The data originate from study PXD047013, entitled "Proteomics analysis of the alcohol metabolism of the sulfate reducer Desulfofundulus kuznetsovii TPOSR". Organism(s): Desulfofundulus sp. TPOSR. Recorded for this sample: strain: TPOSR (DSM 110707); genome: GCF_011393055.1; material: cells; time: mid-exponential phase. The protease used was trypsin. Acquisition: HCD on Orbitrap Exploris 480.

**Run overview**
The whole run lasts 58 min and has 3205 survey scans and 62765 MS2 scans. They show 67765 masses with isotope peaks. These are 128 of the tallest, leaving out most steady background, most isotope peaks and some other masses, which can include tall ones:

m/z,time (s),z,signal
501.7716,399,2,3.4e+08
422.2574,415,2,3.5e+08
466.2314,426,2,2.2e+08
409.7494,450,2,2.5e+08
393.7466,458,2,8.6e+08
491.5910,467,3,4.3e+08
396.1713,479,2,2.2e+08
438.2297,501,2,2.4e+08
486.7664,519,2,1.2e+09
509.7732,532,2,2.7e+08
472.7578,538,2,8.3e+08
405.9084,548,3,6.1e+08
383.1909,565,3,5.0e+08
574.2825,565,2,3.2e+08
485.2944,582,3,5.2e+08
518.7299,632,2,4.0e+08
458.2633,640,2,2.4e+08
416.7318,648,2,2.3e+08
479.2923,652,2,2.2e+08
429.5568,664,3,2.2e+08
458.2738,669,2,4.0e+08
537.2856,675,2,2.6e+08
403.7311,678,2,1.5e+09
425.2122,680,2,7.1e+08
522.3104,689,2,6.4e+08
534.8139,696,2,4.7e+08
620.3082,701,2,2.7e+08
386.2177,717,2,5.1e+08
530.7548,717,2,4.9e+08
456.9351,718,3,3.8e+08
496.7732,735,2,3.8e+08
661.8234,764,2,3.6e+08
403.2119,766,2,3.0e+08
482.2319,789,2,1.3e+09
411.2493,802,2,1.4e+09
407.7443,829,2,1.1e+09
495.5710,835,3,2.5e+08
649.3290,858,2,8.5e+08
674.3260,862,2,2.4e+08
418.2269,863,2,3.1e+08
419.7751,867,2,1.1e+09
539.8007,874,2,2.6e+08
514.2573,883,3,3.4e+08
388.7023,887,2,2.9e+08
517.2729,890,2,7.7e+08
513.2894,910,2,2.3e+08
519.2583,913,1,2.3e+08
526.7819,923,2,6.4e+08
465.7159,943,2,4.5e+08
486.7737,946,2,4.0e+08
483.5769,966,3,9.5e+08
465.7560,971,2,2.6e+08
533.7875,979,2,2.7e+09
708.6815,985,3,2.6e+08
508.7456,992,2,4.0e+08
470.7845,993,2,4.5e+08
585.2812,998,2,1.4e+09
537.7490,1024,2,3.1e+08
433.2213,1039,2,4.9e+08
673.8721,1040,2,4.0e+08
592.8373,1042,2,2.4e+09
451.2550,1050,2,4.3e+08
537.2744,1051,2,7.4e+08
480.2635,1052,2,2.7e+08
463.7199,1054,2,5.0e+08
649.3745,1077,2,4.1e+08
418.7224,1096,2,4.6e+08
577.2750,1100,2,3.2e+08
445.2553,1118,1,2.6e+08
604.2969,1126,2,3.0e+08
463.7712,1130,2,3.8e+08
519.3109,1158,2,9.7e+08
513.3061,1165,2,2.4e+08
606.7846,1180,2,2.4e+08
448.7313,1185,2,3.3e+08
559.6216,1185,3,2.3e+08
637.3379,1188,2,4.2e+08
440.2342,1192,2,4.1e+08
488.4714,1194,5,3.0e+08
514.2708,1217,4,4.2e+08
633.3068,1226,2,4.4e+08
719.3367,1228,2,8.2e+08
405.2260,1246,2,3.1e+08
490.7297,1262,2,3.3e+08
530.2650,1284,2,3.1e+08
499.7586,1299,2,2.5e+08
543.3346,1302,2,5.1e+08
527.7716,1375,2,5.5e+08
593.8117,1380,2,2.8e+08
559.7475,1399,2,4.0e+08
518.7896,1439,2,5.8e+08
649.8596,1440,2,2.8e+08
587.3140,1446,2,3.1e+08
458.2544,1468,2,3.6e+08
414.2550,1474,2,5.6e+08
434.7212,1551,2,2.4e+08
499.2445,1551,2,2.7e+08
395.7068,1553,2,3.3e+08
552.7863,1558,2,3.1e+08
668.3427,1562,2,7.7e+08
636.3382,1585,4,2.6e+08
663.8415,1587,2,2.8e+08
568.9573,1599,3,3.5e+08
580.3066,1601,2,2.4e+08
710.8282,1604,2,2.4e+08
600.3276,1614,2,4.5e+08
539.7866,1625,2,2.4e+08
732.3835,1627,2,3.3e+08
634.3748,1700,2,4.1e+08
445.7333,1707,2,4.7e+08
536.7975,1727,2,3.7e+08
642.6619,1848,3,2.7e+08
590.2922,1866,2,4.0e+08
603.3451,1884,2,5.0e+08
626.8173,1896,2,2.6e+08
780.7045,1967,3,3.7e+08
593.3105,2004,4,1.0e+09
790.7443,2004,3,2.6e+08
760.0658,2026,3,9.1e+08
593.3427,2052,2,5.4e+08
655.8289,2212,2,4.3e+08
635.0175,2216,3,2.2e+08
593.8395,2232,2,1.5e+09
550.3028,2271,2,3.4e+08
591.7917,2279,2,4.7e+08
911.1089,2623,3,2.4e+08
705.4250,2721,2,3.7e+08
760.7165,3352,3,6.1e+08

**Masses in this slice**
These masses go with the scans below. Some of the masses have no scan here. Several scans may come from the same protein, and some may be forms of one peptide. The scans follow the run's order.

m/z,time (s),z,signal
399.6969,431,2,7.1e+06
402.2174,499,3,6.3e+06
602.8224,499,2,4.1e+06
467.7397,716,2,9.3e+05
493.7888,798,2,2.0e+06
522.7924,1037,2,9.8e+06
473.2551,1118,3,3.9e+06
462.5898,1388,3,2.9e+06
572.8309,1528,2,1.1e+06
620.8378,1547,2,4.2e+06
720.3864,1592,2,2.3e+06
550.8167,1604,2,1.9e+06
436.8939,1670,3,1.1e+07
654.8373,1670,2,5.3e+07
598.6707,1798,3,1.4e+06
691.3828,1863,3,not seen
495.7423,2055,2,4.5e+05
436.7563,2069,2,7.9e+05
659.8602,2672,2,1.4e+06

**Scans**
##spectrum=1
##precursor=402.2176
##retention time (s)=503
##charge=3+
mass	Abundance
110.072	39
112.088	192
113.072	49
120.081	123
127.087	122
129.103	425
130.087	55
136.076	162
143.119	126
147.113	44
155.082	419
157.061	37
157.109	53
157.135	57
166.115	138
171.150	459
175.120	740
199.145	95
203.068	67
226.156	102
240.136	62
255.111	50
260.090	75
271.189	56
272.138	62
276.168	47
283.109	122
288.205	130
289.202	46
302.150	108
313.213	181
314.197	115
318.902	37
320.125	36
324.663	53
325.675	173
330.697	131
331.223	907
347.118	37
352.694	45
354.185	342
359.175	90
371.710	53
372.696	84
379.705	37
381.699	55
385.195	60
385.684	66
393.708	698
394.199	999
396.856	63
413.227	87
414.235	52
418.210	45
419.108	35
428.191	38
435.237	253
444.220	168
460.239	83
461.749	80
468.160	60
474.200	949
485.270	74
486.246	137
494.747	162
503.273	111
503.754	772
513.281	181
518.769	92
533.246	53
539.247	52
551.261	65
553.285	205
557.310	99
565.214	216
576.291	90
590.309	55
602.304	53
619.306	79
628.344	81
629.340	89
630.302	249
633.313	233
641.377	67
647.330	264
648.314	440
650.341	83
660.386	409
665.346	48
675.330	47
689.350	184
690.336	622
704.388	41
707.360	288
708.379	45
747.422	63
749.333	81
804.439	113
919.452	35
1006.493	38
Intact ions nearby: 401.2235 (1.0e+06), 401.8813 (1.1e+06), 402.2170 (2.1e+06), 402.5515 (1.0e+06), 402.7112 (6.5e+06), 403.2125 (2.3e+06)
What it could be:
  VVSDGSPKPYR, almost certain, 99%
Protein: NADH-quinone oxidoreductase subunit D (nuoD, A0A1M6KVT4, Desulfofundulus thermosubterraneus)
Fragment matches:
m/z 503.754: y(9)^2
m/z 175.120: y(1)
m/z 171.150: a(2)
m/z 660.386: y(5)
m/z 435.237: y(3)
m/z 553.285: y(10)^2
m/z 112.088: immonium R-NH3
m/z 136.076: immonium Y
m/z 494.747: y(9)-H2O^2
m/z 330.697: y(5)^2
m/z 804.439: y(7)
m/z 199.145: b(2)
m/z 460.239: y(8)^2
m/z 260.090: int(SDG)
m/z 747.422: y(6)
m/z 157.109: y(1)-H2O
m/z 418.210: y(3)-NH3
m/z 1006.493: y(9)
m/z 347.118: int(SDGS)

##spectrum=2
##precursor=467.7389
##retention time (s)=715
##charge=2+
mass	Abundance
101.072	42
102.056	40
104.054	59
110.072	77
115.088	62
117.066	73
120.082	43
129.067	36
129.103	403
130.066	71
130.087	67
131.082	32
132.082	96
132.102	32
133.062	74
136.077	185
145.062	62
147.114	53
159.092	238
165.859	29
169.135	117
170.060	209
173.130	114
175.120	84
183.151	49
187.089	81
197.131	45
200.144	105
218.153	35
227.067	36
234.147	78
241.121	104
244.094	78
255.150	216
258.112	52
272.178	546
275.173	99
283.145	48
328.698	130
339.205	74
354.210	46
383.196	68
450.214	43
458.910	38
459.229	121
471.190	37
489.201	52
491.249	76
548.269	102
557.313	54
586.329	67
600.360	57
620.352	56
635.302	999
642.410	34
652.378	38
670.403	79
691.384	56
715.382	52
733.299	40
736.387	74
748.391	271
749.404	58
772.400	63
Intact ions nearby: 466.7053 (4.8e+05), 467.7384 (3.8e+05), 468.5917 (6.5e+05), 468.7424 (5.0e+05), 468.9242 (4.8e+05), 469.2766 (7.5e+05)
What it could be:
  WISGSEGAK, almost certain, 98%
Protein: Hydrogenase iron-sulfur subunit (GFC01_14060, A0A6N7ITX3, Desulfofundulus thermobenzoicus)
Fragment matches:
m/z 635.302: y(7)
m/z 272.178: a(2)
m/z 129.103: y(1)-H2O
m/z 748.391: y(8)
m/z 159.092: immonium W
m/z 459.229: precursor-NH3^2
m/z 548.269: y(6)
m/z 275.173: y(3)
m/z 491.249: y(5)
m/z 130.087: y(1)-NH3
m/z 147.114: y(1)
m/z 258.112: int(EGA)
m/z 102.056: immonium E
m/z 218.153: y(2)

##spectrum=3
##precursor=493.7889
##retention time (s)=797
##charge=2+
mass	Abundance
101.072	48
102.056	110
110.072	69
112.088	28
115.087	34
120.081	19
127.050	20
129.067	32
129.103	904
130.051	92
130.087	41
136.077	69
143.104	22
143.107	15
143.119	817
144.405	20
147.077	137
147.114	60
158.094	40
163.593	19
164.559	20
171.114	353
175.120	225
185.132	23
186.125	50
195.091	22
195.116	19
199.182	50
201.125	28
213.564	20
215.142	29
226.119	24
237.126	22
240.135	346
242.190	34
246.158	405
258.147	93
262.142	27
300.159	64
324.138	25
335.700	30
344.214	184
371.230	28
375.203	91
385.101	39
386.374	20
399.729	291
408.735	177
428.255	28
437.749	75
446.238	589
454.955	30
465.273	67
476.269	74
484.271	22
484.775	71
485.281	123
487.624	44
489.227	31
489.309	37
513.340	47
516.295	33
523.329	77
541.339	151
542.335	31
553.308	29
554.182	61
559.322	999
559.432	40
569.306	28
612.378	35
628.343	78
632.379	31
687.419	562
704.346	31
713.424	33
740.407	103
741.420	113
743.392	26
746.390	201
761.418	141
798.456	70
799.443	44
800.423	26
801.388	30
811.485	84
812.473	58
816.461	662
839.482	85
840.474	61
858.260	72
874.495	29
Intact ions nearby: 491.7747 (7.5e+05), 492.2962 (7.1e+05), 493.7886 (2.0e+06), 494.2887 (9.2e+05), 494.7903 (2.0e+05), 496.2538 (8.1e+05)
What it could be:
  GIEKLAEAR, almost certain, 99%
Protein: NADH-quinone oxidoreductase subunit D (nuoD, A0A1M6KVT4, Desulfofundulus thermosubterraneus)
Fragment matches:
m/z 559.322: y(5)
m/z 143.119: a(2)
m/z 816.461: y(7)
m/z 446.238: y(4)
m/z 687.419: y(6)
m/z 246.158: y(2)
m/z 171.114: b(2)
m/z 240.135: int(EK-H2O)
m/z 399.729: y(7)-H2O^2
m/z 175.120: y(1)
m/z 344.214: y(6)^2
m/z 408.735: y(7)^2
m/z 541.339: b(5)
m/z 485.281: precursor-NH3^2
m/z 741.420: b(7)
m/z 102.056: immonium E
m/z 258.147: int(EK)
m/z 375.203: y(3)
m/z 523.329: b(5)-H2O
m/z 798.456: y(7)-H2O
m/z 465.273: y(8)^2
m/z 300.159: b(3)
m/z 513.340: a(5)
m/z 799.443: y(7)-NH3
m/z 158.094: y(1)-NH3
m/z 612.378: b(6)
m/z 242.190: int(KL)
m/z 713.424: a(7)
m/z 335.700: y(6)-NH3^2
m/z 371.230: int(IEK)
m/z 112.088: immonium R-NH3
m/z 428.255: b(4)
m/z 185.132: int(LA)

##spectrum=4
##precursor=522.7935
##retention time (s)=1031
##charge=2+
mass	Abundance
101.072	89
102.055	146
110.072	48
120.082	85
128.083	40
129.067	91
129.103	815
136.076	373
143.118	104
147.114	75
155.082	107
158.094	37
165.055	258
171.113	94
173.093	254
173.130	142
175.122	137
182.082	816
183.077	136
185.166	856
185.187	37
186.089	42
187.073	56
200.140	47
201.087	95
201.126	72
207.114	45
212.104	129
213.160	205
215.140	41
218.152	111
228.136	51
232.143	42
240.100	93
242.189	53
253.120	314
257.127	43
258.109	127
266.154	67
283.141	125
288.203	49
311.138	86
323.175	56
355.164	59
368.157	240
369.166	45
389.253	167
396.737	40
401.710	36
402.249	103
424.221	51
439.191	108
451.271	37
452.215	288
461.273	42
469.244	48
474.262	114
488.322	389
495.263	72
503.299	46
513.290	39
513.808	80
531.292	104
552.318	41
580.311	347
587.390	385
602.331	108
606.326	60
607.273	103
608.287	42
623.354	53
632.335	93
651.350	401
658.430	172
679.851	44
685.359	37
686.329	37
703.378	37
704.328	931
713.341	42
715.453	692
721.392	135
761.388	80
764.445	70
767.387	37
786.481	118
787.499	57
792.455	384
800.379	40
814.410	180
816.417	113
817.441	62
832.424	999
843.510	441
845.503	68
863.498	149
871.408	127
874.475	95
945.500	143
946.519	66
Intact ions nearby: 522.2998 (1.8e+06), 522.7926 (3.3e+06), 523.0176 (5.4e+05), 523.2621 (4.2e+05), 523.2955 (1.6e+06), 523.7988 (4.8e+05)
What it could be:
  VIKPPAGEAY, almost certain, 99%
Protein: NADH-quinone oxidoreductase subunit D (nuoD, A0A1M6KVT4, Desulfofundulus thermosubterraneus)
Fragment matches:
m/z 832.424: y(8)
m/z 704.328: y(7)
m/z 185.166: a(2)
m/z 182.082: y(1)
m/z 792.455: b(8)
m/z 136.076: immonium Y
m/z 253.120: y(2)
m/z 452.215: int(PPAGE)
m/z 213.160: b(2)
m/z 814.410: y(8)-H2O
m/z 863.498: b(9)
m/z 102.055: immonium E
m/z 945.500: y(9)
m/z 258.109: int(AGE)
m/z 439.191: y(4)
m/z 607.273: y(6)
m/z 240.100: int(AGE-H2O)
m/z 845.503: b(9)-H2O
m/z 355.164: int(PAGE)
m/z 323.175: int(PPAG)
m/z 396.737: b(8)^2

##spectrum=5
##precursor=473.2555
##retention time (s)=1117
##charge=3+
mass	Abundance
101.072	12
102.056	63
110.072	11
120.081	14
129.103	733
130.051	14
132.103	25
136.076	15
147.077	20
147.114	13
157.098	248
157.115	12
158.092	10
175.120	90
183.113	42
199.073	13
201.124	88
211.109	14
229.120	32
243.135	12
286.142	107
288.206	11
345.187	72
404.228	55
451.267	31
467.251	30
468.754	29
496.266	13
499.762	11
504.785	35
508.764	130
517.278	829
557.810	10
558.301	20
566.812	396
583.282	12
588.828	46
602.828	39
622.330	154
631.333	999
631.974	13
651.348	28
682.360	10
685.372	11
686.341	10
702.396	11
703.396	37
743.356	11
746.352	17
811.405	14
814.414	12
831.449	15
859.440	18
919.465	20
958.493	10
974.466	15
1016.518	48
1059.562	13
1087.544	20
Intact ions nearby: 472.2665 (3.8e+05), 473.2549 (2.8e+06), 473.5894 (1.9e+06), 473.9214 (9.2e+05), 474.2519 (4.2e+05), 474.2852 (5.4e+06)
What it could be:
  GVEVPERAEYIR, almost certain, 99%
Protein: NADH-quinone oxidoreductase subunit D (nuoD, A0A1M6KVT4, Desulfofundulus thermosubterraneus)
Fragment matches:
m/z 631.333: y(10)^2
m/z 517.278: y(8)^2
m/z 129.103: a(2)
m/z 566.812: y(9)^2
m/z 157.098: b(2)
m/z 622.330: b(11)^2
m/z 508.764: y(8)-NH3^2
m/z 286.142: b(3)
m/z 175.120: y(1)
m/z 201.124: int(VE-CO)
m/z 102.056: immonium E
m/z 404.228: y(6)^2
m/z 1016.518: y(8)-NH3
m/z 229.120: int(VE)
m/z 451.267: y(3)
m/z 467.251: precursor-H2O^3
m/z 468.754: y(7)^2
m/z 651.348: y(5)
m/z 558.301: y(9)-NH3^2
m/z 919.465: y(7)-NH3
m/z 746.352: int(PERAEY)
m/z 136.076: immonium Y
m/z 211.109: int(VE-H2O)
m/z 583.282: int(PERAE)
m/z 288.206: y(2)
m/z 158.092: y(1)-NH3
m/z 557.810: y(9)-H2O^2

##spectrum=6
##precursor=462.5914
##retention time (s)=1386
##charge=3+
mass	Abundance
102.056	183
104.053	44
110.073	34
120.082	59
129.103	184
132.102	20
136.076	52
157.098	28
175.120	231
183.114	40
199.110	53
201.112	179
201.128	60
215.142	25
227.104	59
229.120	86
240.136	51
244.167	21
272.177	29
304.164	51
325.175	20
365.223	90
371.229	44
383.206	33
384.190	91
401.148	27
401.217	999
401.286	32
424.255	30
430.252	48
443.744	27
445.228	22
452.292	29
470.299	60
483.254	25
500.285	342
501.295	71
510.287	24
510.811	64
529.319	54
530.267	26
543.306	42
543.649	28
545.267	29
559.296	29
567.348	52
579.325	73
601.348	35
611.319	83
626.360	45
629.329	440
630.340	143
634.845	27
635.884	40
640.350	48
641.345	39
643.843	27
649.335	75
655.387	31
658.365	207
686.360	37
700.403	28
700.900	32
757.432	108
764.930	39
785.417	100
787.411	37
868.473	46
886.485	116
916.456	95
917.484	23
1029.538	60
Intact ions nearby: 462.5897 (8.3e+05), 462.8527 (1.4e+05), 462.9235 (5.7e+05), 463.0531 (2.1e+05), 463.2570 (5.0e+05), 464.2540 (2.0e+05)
What it could be:
  VEKLMGVEVPER, almost certain, 99%
Protein: NADH-quinone oxidoreductase subunit D (nuoD, A0A1M6KVT4, Desulfofundulus thermosubterraneus)
Fragment matches:
m/z 401.217: y(3)
m/z 629.329: y(5)
m/z 500.285: y(4)
m/z 175.120: y(1)
m/z 658.365: b(6)
m/z 129.103: int(GV-CO)
m/z 102.056: immonium E
m/z 201.112: y(3)^2
m/z 886.485: b(8)
m/z 757.432: b(7)
m/z 785.417: y(7)
m/z 916.456: y(8)
m/z 384.190: y(3)-NH3
m/z 229.120: b(2)
m/z 611.319: y(5)-H2O
m/z 579.325: y(10)^2
m/z 1029.538: y(9)
m/z 470.299: b(4)
m/z 201.128: a(2)
m/z 227.104: int(PE)
m/z 199.110: int(PE-CO)
m/z 304.164: y(2)
m/z 430.252: int(KLMG)
m/z 640.350: b(6)-H2O
m/z 868.473: b(8)-H2O
m/z 104.053: immonium M
m/z 371.229: int(EKL)
m/z 641.345: b(6)-NH3
m/z 601.348: b(5)
m/z 383.206: y(3)-H2O
m/z 452.292: b(4)-H2O
m/z 157.098: int(GV)
m/z 634.845: y(11)-H2O^2
m/z 643.843: y(11)^2
m/z 443.744: b(8)^2
m/z 483.254: y(4)-NH3

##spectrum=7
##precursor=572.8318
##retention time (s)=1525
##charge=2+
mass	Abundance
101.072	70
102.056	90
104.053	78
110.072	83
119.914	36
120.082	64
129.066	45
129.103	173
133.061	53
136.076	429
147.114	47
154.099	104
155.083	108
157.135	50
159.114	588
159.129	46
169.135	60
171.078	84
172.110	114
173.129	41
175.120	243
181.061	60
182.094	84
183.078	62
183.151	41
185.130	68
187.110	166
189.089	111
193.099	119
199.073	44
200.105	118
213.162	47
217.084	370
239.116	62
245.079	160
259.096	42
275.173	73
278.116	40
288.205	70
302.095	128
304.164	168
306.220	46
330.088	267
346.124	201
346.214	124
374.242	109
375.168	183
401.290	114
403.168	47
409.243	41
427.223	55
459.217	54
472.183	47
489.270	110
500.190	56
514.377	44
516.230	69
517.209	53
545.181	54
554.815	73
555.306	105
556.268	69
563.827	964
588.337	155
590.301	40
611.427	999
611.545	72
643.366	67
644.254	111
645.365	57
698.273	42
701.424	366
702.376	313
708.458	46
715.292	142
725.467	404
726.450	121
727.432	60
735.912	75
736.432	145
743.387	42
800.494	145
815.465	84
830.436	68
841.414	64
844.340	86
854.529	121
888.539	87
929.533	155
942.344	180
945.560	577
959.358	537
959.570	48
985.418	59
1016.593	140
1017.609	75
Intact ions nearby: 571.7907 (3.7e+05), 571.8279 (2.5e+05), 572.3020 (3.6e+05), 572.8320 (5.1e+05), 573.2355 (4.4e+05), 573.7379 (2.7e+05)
What it could be:
  QAGYNPILIR, almost certain, 99%
Protein: Chemotaxis protein MotA (SAMN02745219_02754, A0A1M6K0W3, Desulfofundulus thermosubterraneus)
Fragment matches:
m/z 611.427: y(5)
m/z 563.827: precursor-H2O^2
m/z 945.560: y(8)
m/z 136.076: immonium Y
m/z 725.467: y(6)
m/z 175.120: y(1)
m/z 375.168: int(YNP)
m/z 1016.593: y(9)
m/z 200.105: b(2)
m/z 401.290: y(3)
m/z 172.110: a(2)
m/z 888.539: y(7)
m/z 182.094: b(2)-H2O
m/z 101.072: a(1)
m/z 288.205: y(2)
m/z 516.230: b(5)-H2O
m/z 239.116: b(3)-H2O
m/z 183.078: b(2)-NH3
m/z 517.209: b(5)-NH3
m/z 403.168: b(4)-NH3
m/z 708.458: y(6)-NH3
m/z 306.220: y(5)^2
m/z 514.377: y(4)

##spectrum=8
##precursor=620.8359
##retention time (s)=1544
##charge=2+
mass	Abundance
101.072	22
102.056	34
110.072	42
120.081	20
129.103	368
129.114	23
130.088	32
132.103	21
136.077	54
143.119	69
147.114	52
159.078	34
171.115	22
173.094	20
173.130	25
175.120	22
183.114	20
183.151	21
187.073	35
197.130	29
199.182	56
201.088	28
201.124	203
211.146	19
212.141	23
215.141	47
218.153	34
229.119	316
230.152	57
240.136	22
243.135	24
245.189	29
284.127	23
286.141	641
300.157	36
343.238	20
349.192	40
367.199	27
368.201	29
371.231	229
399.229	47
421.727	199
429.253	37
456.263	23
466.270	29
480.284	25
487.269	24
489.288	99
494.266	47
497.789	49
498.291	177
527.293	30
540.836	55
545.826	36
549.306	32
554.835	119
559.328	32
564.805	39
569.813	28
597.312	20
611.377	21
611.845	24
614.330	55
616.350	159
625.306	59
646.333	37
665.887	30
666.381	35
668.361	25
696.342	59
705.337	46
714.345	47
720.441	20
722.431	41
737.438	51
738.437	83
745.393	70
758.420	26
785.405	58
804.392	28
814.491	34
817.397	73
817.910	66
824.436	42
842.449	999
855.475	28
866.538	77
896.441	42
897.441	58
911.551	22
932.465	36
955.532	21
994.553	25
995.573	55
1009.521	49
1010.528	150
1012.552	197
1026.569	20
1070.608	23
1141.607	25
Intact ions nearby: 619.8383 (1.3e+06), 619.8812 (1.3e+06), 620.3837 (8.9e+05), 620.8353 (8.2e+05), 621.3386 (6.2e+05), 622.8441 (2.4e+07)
What it could be:
  VEGLPEGPIMAK, almost certain, 99%
Protein: NADH-quinone oxidoreductase subunit D (nuoD, A0A1M6KVT4, Desulfofundulus thermosubterraneus)
Fragment matches:
m/z 842.449: y(8)
m/z 286.141: b(3)
m/z 129.103: y(1)-H2O
m/z 229.119: b(2)
m/z 371.231: a(4)
m/z 201.124: a(2)
m/z 421.727: y(8)^2
m/z 1012.552: y(10)
m/z 616.350: y(6)
m/z 745.393: y(7)
m/z 143.119: int(GL-CO)
m/z 625.306: int(PEGPIM)
m/z 147.114: y(1)
m/z 399.229: b(4)
m/z 494.266: int(PEGPI)
m/z 824.436: y(8)-H2O
m/z 349.192: y(3)
m/z 300.157: int(EGL)
m/z 187.073: int(EG)
m/z 159.078: int(EG-CO)
m/z 102.056: immonium E
m/z 218.153: y(2)
m/z 130.088: y(1)-NH3
m/z 559.328: y(5)
m/z 1141.607: y(11)
m/z 994.553: y(10)-H2O
m/z 284.127: int(PEG)
m/z 171.115: int(GL)
m/z 183.151: int(LP-CO)
m/z 955.532: y(9)
m/z 211.146: int(LP)

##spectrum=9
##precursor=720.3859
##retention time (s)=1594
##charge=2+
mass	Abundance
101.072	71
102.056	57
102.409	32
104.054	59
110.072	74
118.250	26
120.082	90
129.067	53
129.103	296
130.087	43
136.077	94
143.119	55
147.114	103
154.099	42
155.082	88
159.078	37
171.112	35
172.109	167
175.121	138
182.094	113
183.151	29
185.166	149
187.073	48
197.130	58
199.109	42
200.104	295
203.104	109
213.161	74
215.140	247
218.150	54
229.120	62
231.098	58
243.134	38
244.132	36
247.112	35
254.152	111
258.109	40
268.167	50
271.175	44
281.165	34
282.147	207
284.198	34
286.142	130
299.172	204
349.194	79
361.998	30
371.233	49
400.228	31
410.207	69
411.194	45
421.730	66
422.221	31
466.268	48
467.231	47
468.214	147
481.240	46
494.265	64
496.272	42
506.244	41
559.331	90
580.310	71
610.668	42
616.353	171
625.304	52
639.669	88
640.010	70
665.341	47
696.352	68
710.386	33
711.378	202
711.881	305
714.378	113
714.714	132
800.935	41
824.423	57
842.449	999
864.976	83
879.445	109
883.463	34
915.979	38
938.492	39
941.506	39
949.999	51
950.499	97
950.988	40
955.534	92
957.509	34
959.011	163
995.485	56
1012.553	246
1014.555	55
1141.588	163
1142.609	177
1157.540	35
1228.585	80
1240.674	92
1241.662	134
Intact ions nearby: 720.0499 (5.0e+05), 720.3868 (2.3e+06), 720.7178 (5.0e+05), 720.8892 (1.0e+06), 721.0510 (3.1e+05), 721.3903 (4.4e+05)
Relative to scan 8, this peptide measures about 199.10 Da heavier. Shared peaks include scan 8's y(3), y(5), y(6), y(8), y(8)^2, y(9), y(10) and y(11).
What it could be:
  QAVEGLPEGPIMAK, almost certain, 99%
Protein: NADH-quinone oxidoreductase subunit D (nuoD, A0A1M6KVT4, Desulfofundulus thermosubterraneus)
Fragment matches:
m/z 842.449: y(8)
m/z 711.881: precursor-NH3^2
m/z 129.103: y(1)-H2O
m/z 200.104: b(2)
m/z 1012.553: y(10)
m/z 282.147: b(3)-NH3
m/z 299.172: b(3)
m/z 711.378: precursor-H2O^2
m/z 616.353: y(6)
m/z 172.109: a(2)
m/z 1141.588: y(11)
m/z 468.214: b(5)-NH3
m/z 286.142: int(VEG)
m/z 182.094: b(2)-H2O
m/z 147.114: y(1)
m/z 955.534: y(9)
m/z 1240.674: y(12)
m/z 559.331: y(5)
m/z 155.082: int(GP)
m/z 349.194: y(3)
m/z 580.310: b(6)-H2O
m/z 101.072: a(1)
m/z 410.207: b(4)-H2O
m/z 421.730: y(8)^2
m/z 494.265: int(PEGPI)
m/z 229.120: int(VE)
m/z 104.054: immonium M
m/z 102.056: immonium E
m/z 824.423: b(8)
m/z 143.119: int(AV-CO)
m/z 218.150: y(2)
m/z 625.304: int(PEGPIM)
m/z 268.167: int(GLP)
m/z 187.073: int(EG)
m/z 467.231: b(5)-H2O
m/z 411.194: b(4)-NH3
m/z 271.175: a(3)
m/z 130.087: y(1)-NH3
m/z 938.492: y(9)-NH3
m/z 159.078: int(EG-CO)
m/z 171.112: int(AV)
m/z 281.165: b(3)-H2O

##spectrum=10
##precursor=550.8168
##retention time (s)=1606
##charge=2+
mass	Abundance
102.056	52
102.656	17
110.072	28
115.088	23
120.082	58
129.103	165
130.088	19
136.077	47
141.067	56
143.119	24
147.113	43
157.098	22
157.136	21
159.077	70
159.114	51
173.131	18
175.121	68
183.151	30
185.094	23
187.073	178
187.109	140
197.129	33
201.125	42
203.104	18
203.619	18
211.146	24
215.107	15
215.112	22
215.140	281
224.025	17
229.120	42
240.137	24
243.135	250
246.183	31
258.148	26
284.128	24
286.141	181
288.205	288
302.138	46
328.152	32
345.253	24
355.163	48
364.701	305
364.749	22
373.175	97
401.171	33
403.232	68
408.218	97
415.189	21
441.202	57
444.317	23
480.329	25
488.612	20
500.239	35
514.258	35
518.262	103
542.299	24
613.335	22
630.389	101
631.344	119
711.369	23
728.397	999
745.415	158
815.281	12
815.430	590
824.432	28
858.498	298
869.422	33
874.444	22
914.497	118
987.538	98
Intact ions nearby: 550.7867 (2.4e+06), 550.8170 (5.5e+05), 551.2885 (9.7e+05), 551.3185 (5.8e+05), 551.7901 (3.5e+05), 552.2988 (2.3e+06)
What it could be:
  LELDGEVVVK, almost certain, 99%
Protein: NADH-quinone oxidoreductase subunit D (nuoD, A0A1M6KVT4, Desulfofundulus thermosubterraneus)
Fragment matches:
m/z 728.397: y(7)-NH3
m/z 364.701: y(7)-NH3^2
m/z 858.498: y(8)
m/z 215.140: a(2)
m/z 243.135: b(2)
m/z 286.141: int(LDG)
m/z 187.073: int(GE)
m/z 129.103: y(1)-H2O
m/z 745.415: y(7)
m/z 630.389: y(6)
m/z 987.538: y(9)
m/z 159.077: int(GE-CO)
m/z 102.056: immonium E
m/z 147.113: y(1)
m/z 201.125: int(LD-CO)
m/z 229.120: int(LD)
m/z 401.171: int(DGEV)
m/z 246.183: y(2)
m/z 345.253: y(3)
m/z 542.299: precursor-NH3^2
m/z 444.317: y(4)
m/z 130.088: y(1)-NH3

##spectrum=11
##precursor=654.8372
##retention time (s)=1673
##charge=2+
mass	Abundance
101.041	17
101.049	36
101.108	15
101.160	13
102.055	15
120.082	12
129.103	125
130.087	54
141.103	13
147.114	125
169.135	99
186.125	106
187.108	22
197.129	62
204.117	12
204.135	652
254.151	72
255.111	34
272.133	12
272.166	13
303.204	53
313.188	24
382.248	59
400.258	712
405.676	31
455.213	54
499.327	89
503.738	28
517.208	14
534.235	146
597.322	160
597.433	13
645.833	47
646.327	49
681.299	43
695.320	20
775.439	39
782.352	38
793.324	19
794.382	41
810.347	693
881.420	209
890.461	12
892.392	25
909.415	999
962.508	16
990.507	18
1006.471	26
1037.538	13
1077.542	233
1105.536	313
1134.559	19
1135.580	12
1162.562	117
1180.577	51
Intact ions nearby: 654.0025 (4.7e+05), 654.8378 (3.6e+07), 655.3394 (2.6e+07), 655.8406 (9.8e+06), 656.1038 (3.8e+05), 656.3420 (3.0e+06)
What it could be:
  DRFDFEVPVGK, almost certain, 99%
Protein: NADH-quinone oxidoreductase subunit D (nuoD, A0A1M6KVT4, Desulfofundulus thermosubterraneus)
Fragment matches:
m/z 909.415: b(7)
m/z 400.258: y(4)
m/z 810.347: b(6)
m/z 204.135: y(2)
m/z 1105.536: b(9)
m/z 1077.542: a(9)
m/z 881.420: a(7)
m/z 597.322: y(10)^2
m/z 534.235: b(4)
m/z 129.103: y(1)-H2O
m/z 147.114: y(1)
m/z 1162.562: b(10)
m/z 186.125: y(2)-H2O
m/z 169.135: int(VP-CO)
m/z 499.327: y(5)
m/z 254.151: int(PVG)
m/z 197.129: int(VP)
m/z 382.248: y(4)-H2O
m/z 455.213: b(7)^2
m/z 130.087: y(1)-NH3
m/z 303.204: y(3)
m/z 646.327: precursor-NH3^2
m/z 645.833: precursor-H2O^2
m/z 681.299: b(5)
m/z 775.439: y(7)
m/z 782.352: a(6)
m/z 255.111: b(2)-NH3
m/z 405.676: b(6)^2
m/z 503.738: b(8)^2
m/z 1006.471: b(8)
m/z 892.392: b(7)-NH3
m/z 187.108: y(2)-NH3
m/z 1134.559: a(10)
m/z 793.324: b(6)-NH3
m/z 102.055: immonium E
m/z 101.108: immonium K
m/z 517.208: b(4)-NH3
m/z 1037.538: y(9)
m/z 890.461: y(8)
m/z 272.133: b(2)
m/z 120.082: immonium F

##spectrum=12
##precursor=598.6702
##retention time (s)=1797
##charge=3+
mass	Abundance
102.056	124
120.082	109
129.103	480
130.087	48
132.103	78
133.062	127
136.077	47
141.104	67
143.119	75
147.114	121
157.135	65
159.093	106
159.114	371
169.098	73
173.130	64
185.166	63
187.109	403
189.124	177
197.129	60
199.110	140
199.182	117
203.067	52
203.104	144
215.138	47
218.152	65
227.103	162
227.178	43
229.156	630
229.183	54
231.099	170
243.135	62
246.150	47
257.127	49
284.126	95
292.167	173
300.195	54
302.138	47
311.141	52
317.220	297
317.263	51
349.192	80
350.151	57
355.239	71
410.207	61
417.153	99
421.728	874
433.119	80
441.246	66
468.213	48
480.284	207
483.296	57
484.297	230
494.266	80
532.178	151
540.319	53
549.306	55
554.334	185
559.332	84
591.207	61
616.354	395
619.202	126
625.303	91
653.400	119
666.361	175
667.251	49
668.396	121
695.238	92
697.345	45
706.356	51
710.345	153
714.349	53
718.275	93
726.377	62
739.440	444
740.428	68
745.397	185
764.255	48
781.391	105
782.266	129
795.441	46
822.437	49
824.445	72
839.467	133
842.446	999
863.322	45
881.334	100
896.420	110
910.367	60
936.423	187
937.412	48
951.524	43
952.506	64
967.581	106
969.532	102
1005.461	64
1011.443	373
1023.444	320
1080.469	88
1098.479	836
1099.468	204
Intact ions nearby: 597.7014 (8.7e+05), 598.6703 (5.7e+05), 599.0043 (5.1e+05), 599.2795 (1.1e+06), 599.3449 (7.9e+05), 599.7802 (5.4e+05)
Compared with scan 9, the neutral mass is about 354.23 Da heavier. Shared peaks include scan 9's y(1), y(2), y(3), y(5), y(6), y(8) and y(8)^2. Shifted by that mass: scan 9's b(2) to 554.334 (b(5) here), b(3) to 653.400 (b(6) here).
What it could be:
  IIQQAVEGLPEGPIMAK, almost certain, 99%
Protein: NADH-quinone oxidoreductase subunit D (nuoD, A0A1M6KVT4, Desulfofundulus thermosubterraneus)
Fragment matches:
m/z 842.446: y(8)
m/z 421.728: y(8)^2
m/z 129.103: y(1)-H2O
m/z 616.354: y(6)
m/z 554.334: b(5)
m/z 745.397: y(7)
m/z 839.467: b(8)
m/z 102.056: immonium E
m/z 147.114: y(1)
m/z 653.400: b(6)
m/z 199.182: a(2)
m/z 284.126: int(PEG)
m/z 625.303: int(PEGPIM)
m/z 559.332: y(5)
m/z 349.192: y(3)
m/z 494.266: int(PEGPI)
m/z 824.445: y(8)-H2O
m/z 355.239: b(3)
m/z 441.246: int(IQQA)
m/z 218.152: y(2)
m/z 483.296: b(4)
m/z 822.437: b(8)-NH3
m/z 130.087: y(1)-NH3
m/z 227.178: b(2)

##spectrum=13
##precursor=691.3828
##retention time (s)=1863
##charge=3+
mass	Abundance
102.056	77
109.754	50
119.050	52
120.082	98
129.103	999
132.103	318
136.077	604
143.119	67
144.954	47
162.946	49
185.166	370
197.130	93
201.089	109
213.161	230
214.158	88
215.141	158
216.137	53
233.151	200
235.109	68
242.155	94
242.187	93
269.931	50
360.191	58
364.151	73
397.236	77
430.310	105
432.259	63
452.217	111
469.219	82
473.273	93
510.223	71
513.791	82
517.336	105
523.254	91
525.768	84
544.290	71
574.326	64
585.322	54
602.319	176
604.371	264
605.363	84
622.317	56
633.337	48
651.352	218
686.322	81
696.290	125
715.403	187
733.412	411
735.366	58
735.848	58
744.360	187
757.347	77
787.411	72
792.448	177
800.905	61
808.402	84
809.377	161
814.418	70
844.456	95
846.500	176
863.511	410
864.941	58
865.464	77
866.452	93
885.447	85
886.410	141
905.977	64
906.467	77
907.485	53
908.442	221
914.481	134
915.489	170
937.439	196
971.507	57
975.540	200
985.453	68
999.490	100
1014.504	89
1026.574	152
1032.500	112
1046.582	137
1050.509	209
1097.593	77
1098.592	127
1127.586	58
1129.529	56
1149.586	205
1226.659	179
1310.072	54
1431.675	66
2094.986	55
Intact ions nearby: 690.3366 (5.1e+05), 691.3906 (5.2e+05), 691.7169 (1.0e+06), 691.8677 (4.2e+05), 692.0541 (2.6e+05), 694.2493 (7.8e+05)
Against scan 4, this peptide measures about 1027.55 Da heavier. The peaks in common include scan 4's b(2), b(8) and b(9).
What it could be:
  VIKPPAGEAYAEIESSKGIL, almost certain, 99%
Protein: NADH-quinone oxidoreductase subunit D (nuoD, A0A1M6KVT4, Desulfofundulus thermosubterraneus)
Fragment matches:
m/z 136.077: immonium Y
m/z 733.412: y(7)
m/z 863.511: b(9)
m/z 185.166: a(2)
m/z 132.103: y(1)
m/z 604.371: y(6)
m/z 213.161: b(2)
m/z 975.540: y(9)
m/z 715.403: y(7)-H2O
m/z 1226.659: b(12)
m/z 792.448: b(8)
m/z 846.500: y(8)
m/z 1026.574: b(10)
m/z 1046.582: y(10)
m/z 914.481: b(18)^2
m/z 452.217: int(PPAGE)
m/z 430.310: y(4)
m/z 517.336: y(5)
m/z 866.452: y(17)^2
m/z 523.254: int(PPAGEA)
m/z 513.791: b(10)^2
m/z 102.056: immonium E
m/z 1097.593: b(11)
m/z 364.151: int(EAY)
m/z 905.977: b(18)-NH3^2
m/z 432.259: b(9)^2
m/z 360.191: int(SSKG)

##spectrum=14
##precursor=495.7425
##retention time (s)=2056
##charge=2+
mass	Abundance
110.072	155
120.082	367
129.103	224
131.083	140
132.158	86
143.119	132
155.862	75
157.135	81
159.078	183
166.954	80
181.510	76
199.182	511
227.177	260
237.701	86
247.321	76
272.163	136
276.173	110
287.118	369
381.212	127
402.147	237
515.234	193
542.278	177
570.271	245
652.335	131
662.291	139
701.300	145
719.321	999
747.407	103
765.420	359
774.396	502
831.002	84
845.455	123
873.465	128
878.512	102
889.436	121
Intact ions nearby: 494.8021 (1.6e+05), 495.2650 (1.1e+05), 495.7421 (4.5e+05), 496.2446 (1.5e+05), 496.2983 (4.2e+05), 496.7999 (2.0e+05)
What it could be:
  TGIGFLDHM, almost certain, 99%
Protein: Imidazoleglycerol-phosphate dehydratase (hisB, A0A1M6IUN1, Desulfofundulus thermosubterraneus)
Fragment matches:
m/z 719.321: y(6)
m/z 287.118: y(2)
m/z 120.082: immonium F
m/z 402.147: y(3)
m/z 515.234: y(4)
m/z 159.078: b(2)
m/z 110.072: immonium H
m/z 701.300: y(6)-H2O
m/z 131.083: a(2)
m/z 662.291: y(5)
m/z 272.163: b(3)
m/z 889.436: y(8)

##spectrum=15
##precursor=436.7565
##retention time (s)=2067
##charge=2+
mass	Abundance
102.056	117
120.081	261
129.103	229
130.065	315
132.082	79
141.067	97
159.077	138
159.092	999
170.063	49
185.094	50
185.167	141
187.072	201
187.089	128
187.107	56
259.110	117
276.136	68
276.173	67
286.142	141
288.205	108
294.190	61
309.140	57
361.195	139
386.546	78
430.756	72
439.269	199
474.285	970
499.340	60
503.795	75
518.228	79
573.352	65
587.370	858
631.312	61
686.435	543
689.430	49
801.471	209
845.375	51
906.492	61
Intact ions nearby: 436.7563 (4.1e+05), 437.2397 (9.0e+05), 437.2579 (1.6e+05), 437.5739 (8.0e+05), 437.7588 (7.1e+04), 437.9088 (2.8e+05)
What it could be:
  ADVIWRL, almost certain, 99%
Protein: DNA polymerase I (polA, A0A1M6FAG6, Desulfofundulus thermosubterraneus)
Fragment matches:
m/z 159.092: immonium W
m/z 474.285: y(3)
m/z 587.370: y(4)
m/z 686.435: y(5)
m/z 801.471: y(6)
m/z 187.072: b(2)
m/z 286.142: b(3)
m/z 159.077: a(2)
m/z 288.205: y(2)
m/z 294.190: y(4)^2

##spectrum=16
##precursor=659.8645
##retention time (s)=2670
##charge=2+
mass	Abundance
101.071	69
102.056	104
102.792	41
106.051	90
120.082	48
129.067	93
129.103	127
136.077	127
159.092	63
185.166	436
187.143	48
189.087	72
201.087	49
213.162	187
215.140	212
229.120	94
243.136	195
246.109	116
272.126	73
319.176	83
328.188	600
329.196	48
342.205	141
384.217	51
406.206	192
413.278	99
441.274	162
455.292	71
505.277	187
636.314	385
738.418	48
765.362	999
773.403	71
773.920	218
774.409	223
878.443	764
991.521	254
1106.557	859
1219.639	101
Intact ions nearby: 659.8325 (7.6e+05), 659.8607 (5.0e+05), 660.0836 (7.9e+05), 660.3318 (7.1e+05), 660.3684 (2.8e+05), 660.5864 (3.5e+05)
What it could be:
  VLDLLEMVSGSR, highly likely, 90%
Protein: NADH-quinone oxidoreductase subunit D (nuoD, A0A1M6KVT4, Desulfofundulus thermosubterraneus)
Fragment matches:
m/z 765.362: y(7)
m/z 1106.557: y(10)
m/z 878.443: y(8)
m/z 328.188: b(3)
m/z 185.166: a(2)
m/z 636.314: y(6)
m/z 991.521: y(9)
m/z 215.140: int(LE-CO)
m/z 243.136: int(LE)
m/z 406.206: y(4)
m/z 505.277: y(5)
m/z 213.162: b(2)
m/z 441.274: b(4)
m/z 342.205: int(LDL)
m/z 102.056: immonium E
m/z 1219.639: y(11)
m/z 413.278: a(4)
m/z 229.120: int(LD)
m/z 319.176: y(3)
m/z 455.292: int(LDLL)

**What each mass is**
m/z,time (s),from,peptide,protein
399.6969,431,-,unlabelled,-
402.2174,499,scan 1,VVSDGSPKPYR,nuoD
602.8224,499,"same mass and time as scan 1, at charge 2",VVSDGSPKPYR,nuoD
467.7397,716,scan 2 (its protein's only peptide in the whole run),WISGSEGAK,Hydrogenase iron-sulfur subunit (A0A6N7ITX3) (rests on one peptide)
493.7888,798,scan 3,GIEKLAEAR,nuoD
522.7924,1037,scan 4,VIKPPAGEAY,nuoD
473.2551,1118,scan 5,GVEVPERAEYIR,nuoD
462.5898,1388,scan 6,VEKLMGVEVPER,nuoD
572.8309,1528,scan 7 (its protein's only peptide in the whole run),QAGYNPILIR,Chemotaxis protein MotA (A0A1M6K0W3) (rests on one peptide)
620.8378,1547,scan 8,VEGLPEGPIMAK,nuoD
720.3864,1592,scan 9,QAVEGLPEGPIMAK,nuoD
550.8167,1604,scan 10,LELDGEVVVK,nuoD
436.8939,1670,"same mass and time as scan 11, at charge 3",DRFDFEVPVGK,nuoD
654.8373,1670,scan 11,DRFDFEVPVGK,nuoD
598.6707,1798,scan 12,IIQQAVEGLPEGPIMAK,nuoD
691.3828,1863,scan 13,VIKPPAGEAYAEIESSKGIL,nuoD
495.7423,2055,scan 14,TGIGFLDHM,hisB
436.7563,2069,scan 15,ADVIWRL,polA
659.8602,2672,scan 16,VLDLLEMVSGSR,nuoD

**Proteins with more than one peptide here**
- Scans 1, 3, 4, 5, 6, 8, 9, 10, 11, 12, 13 and 16: 12 peptides of NADH-quinone oxidoreductase subunit D (nuoD, A0A1M6KVT4, Desulfofundulus thermosubterraneus). These scans cover residues 25-34, 45-53, 81-97, 136-147, 238-248, 269-285, 289-308 and 312-322 of its 364 residues.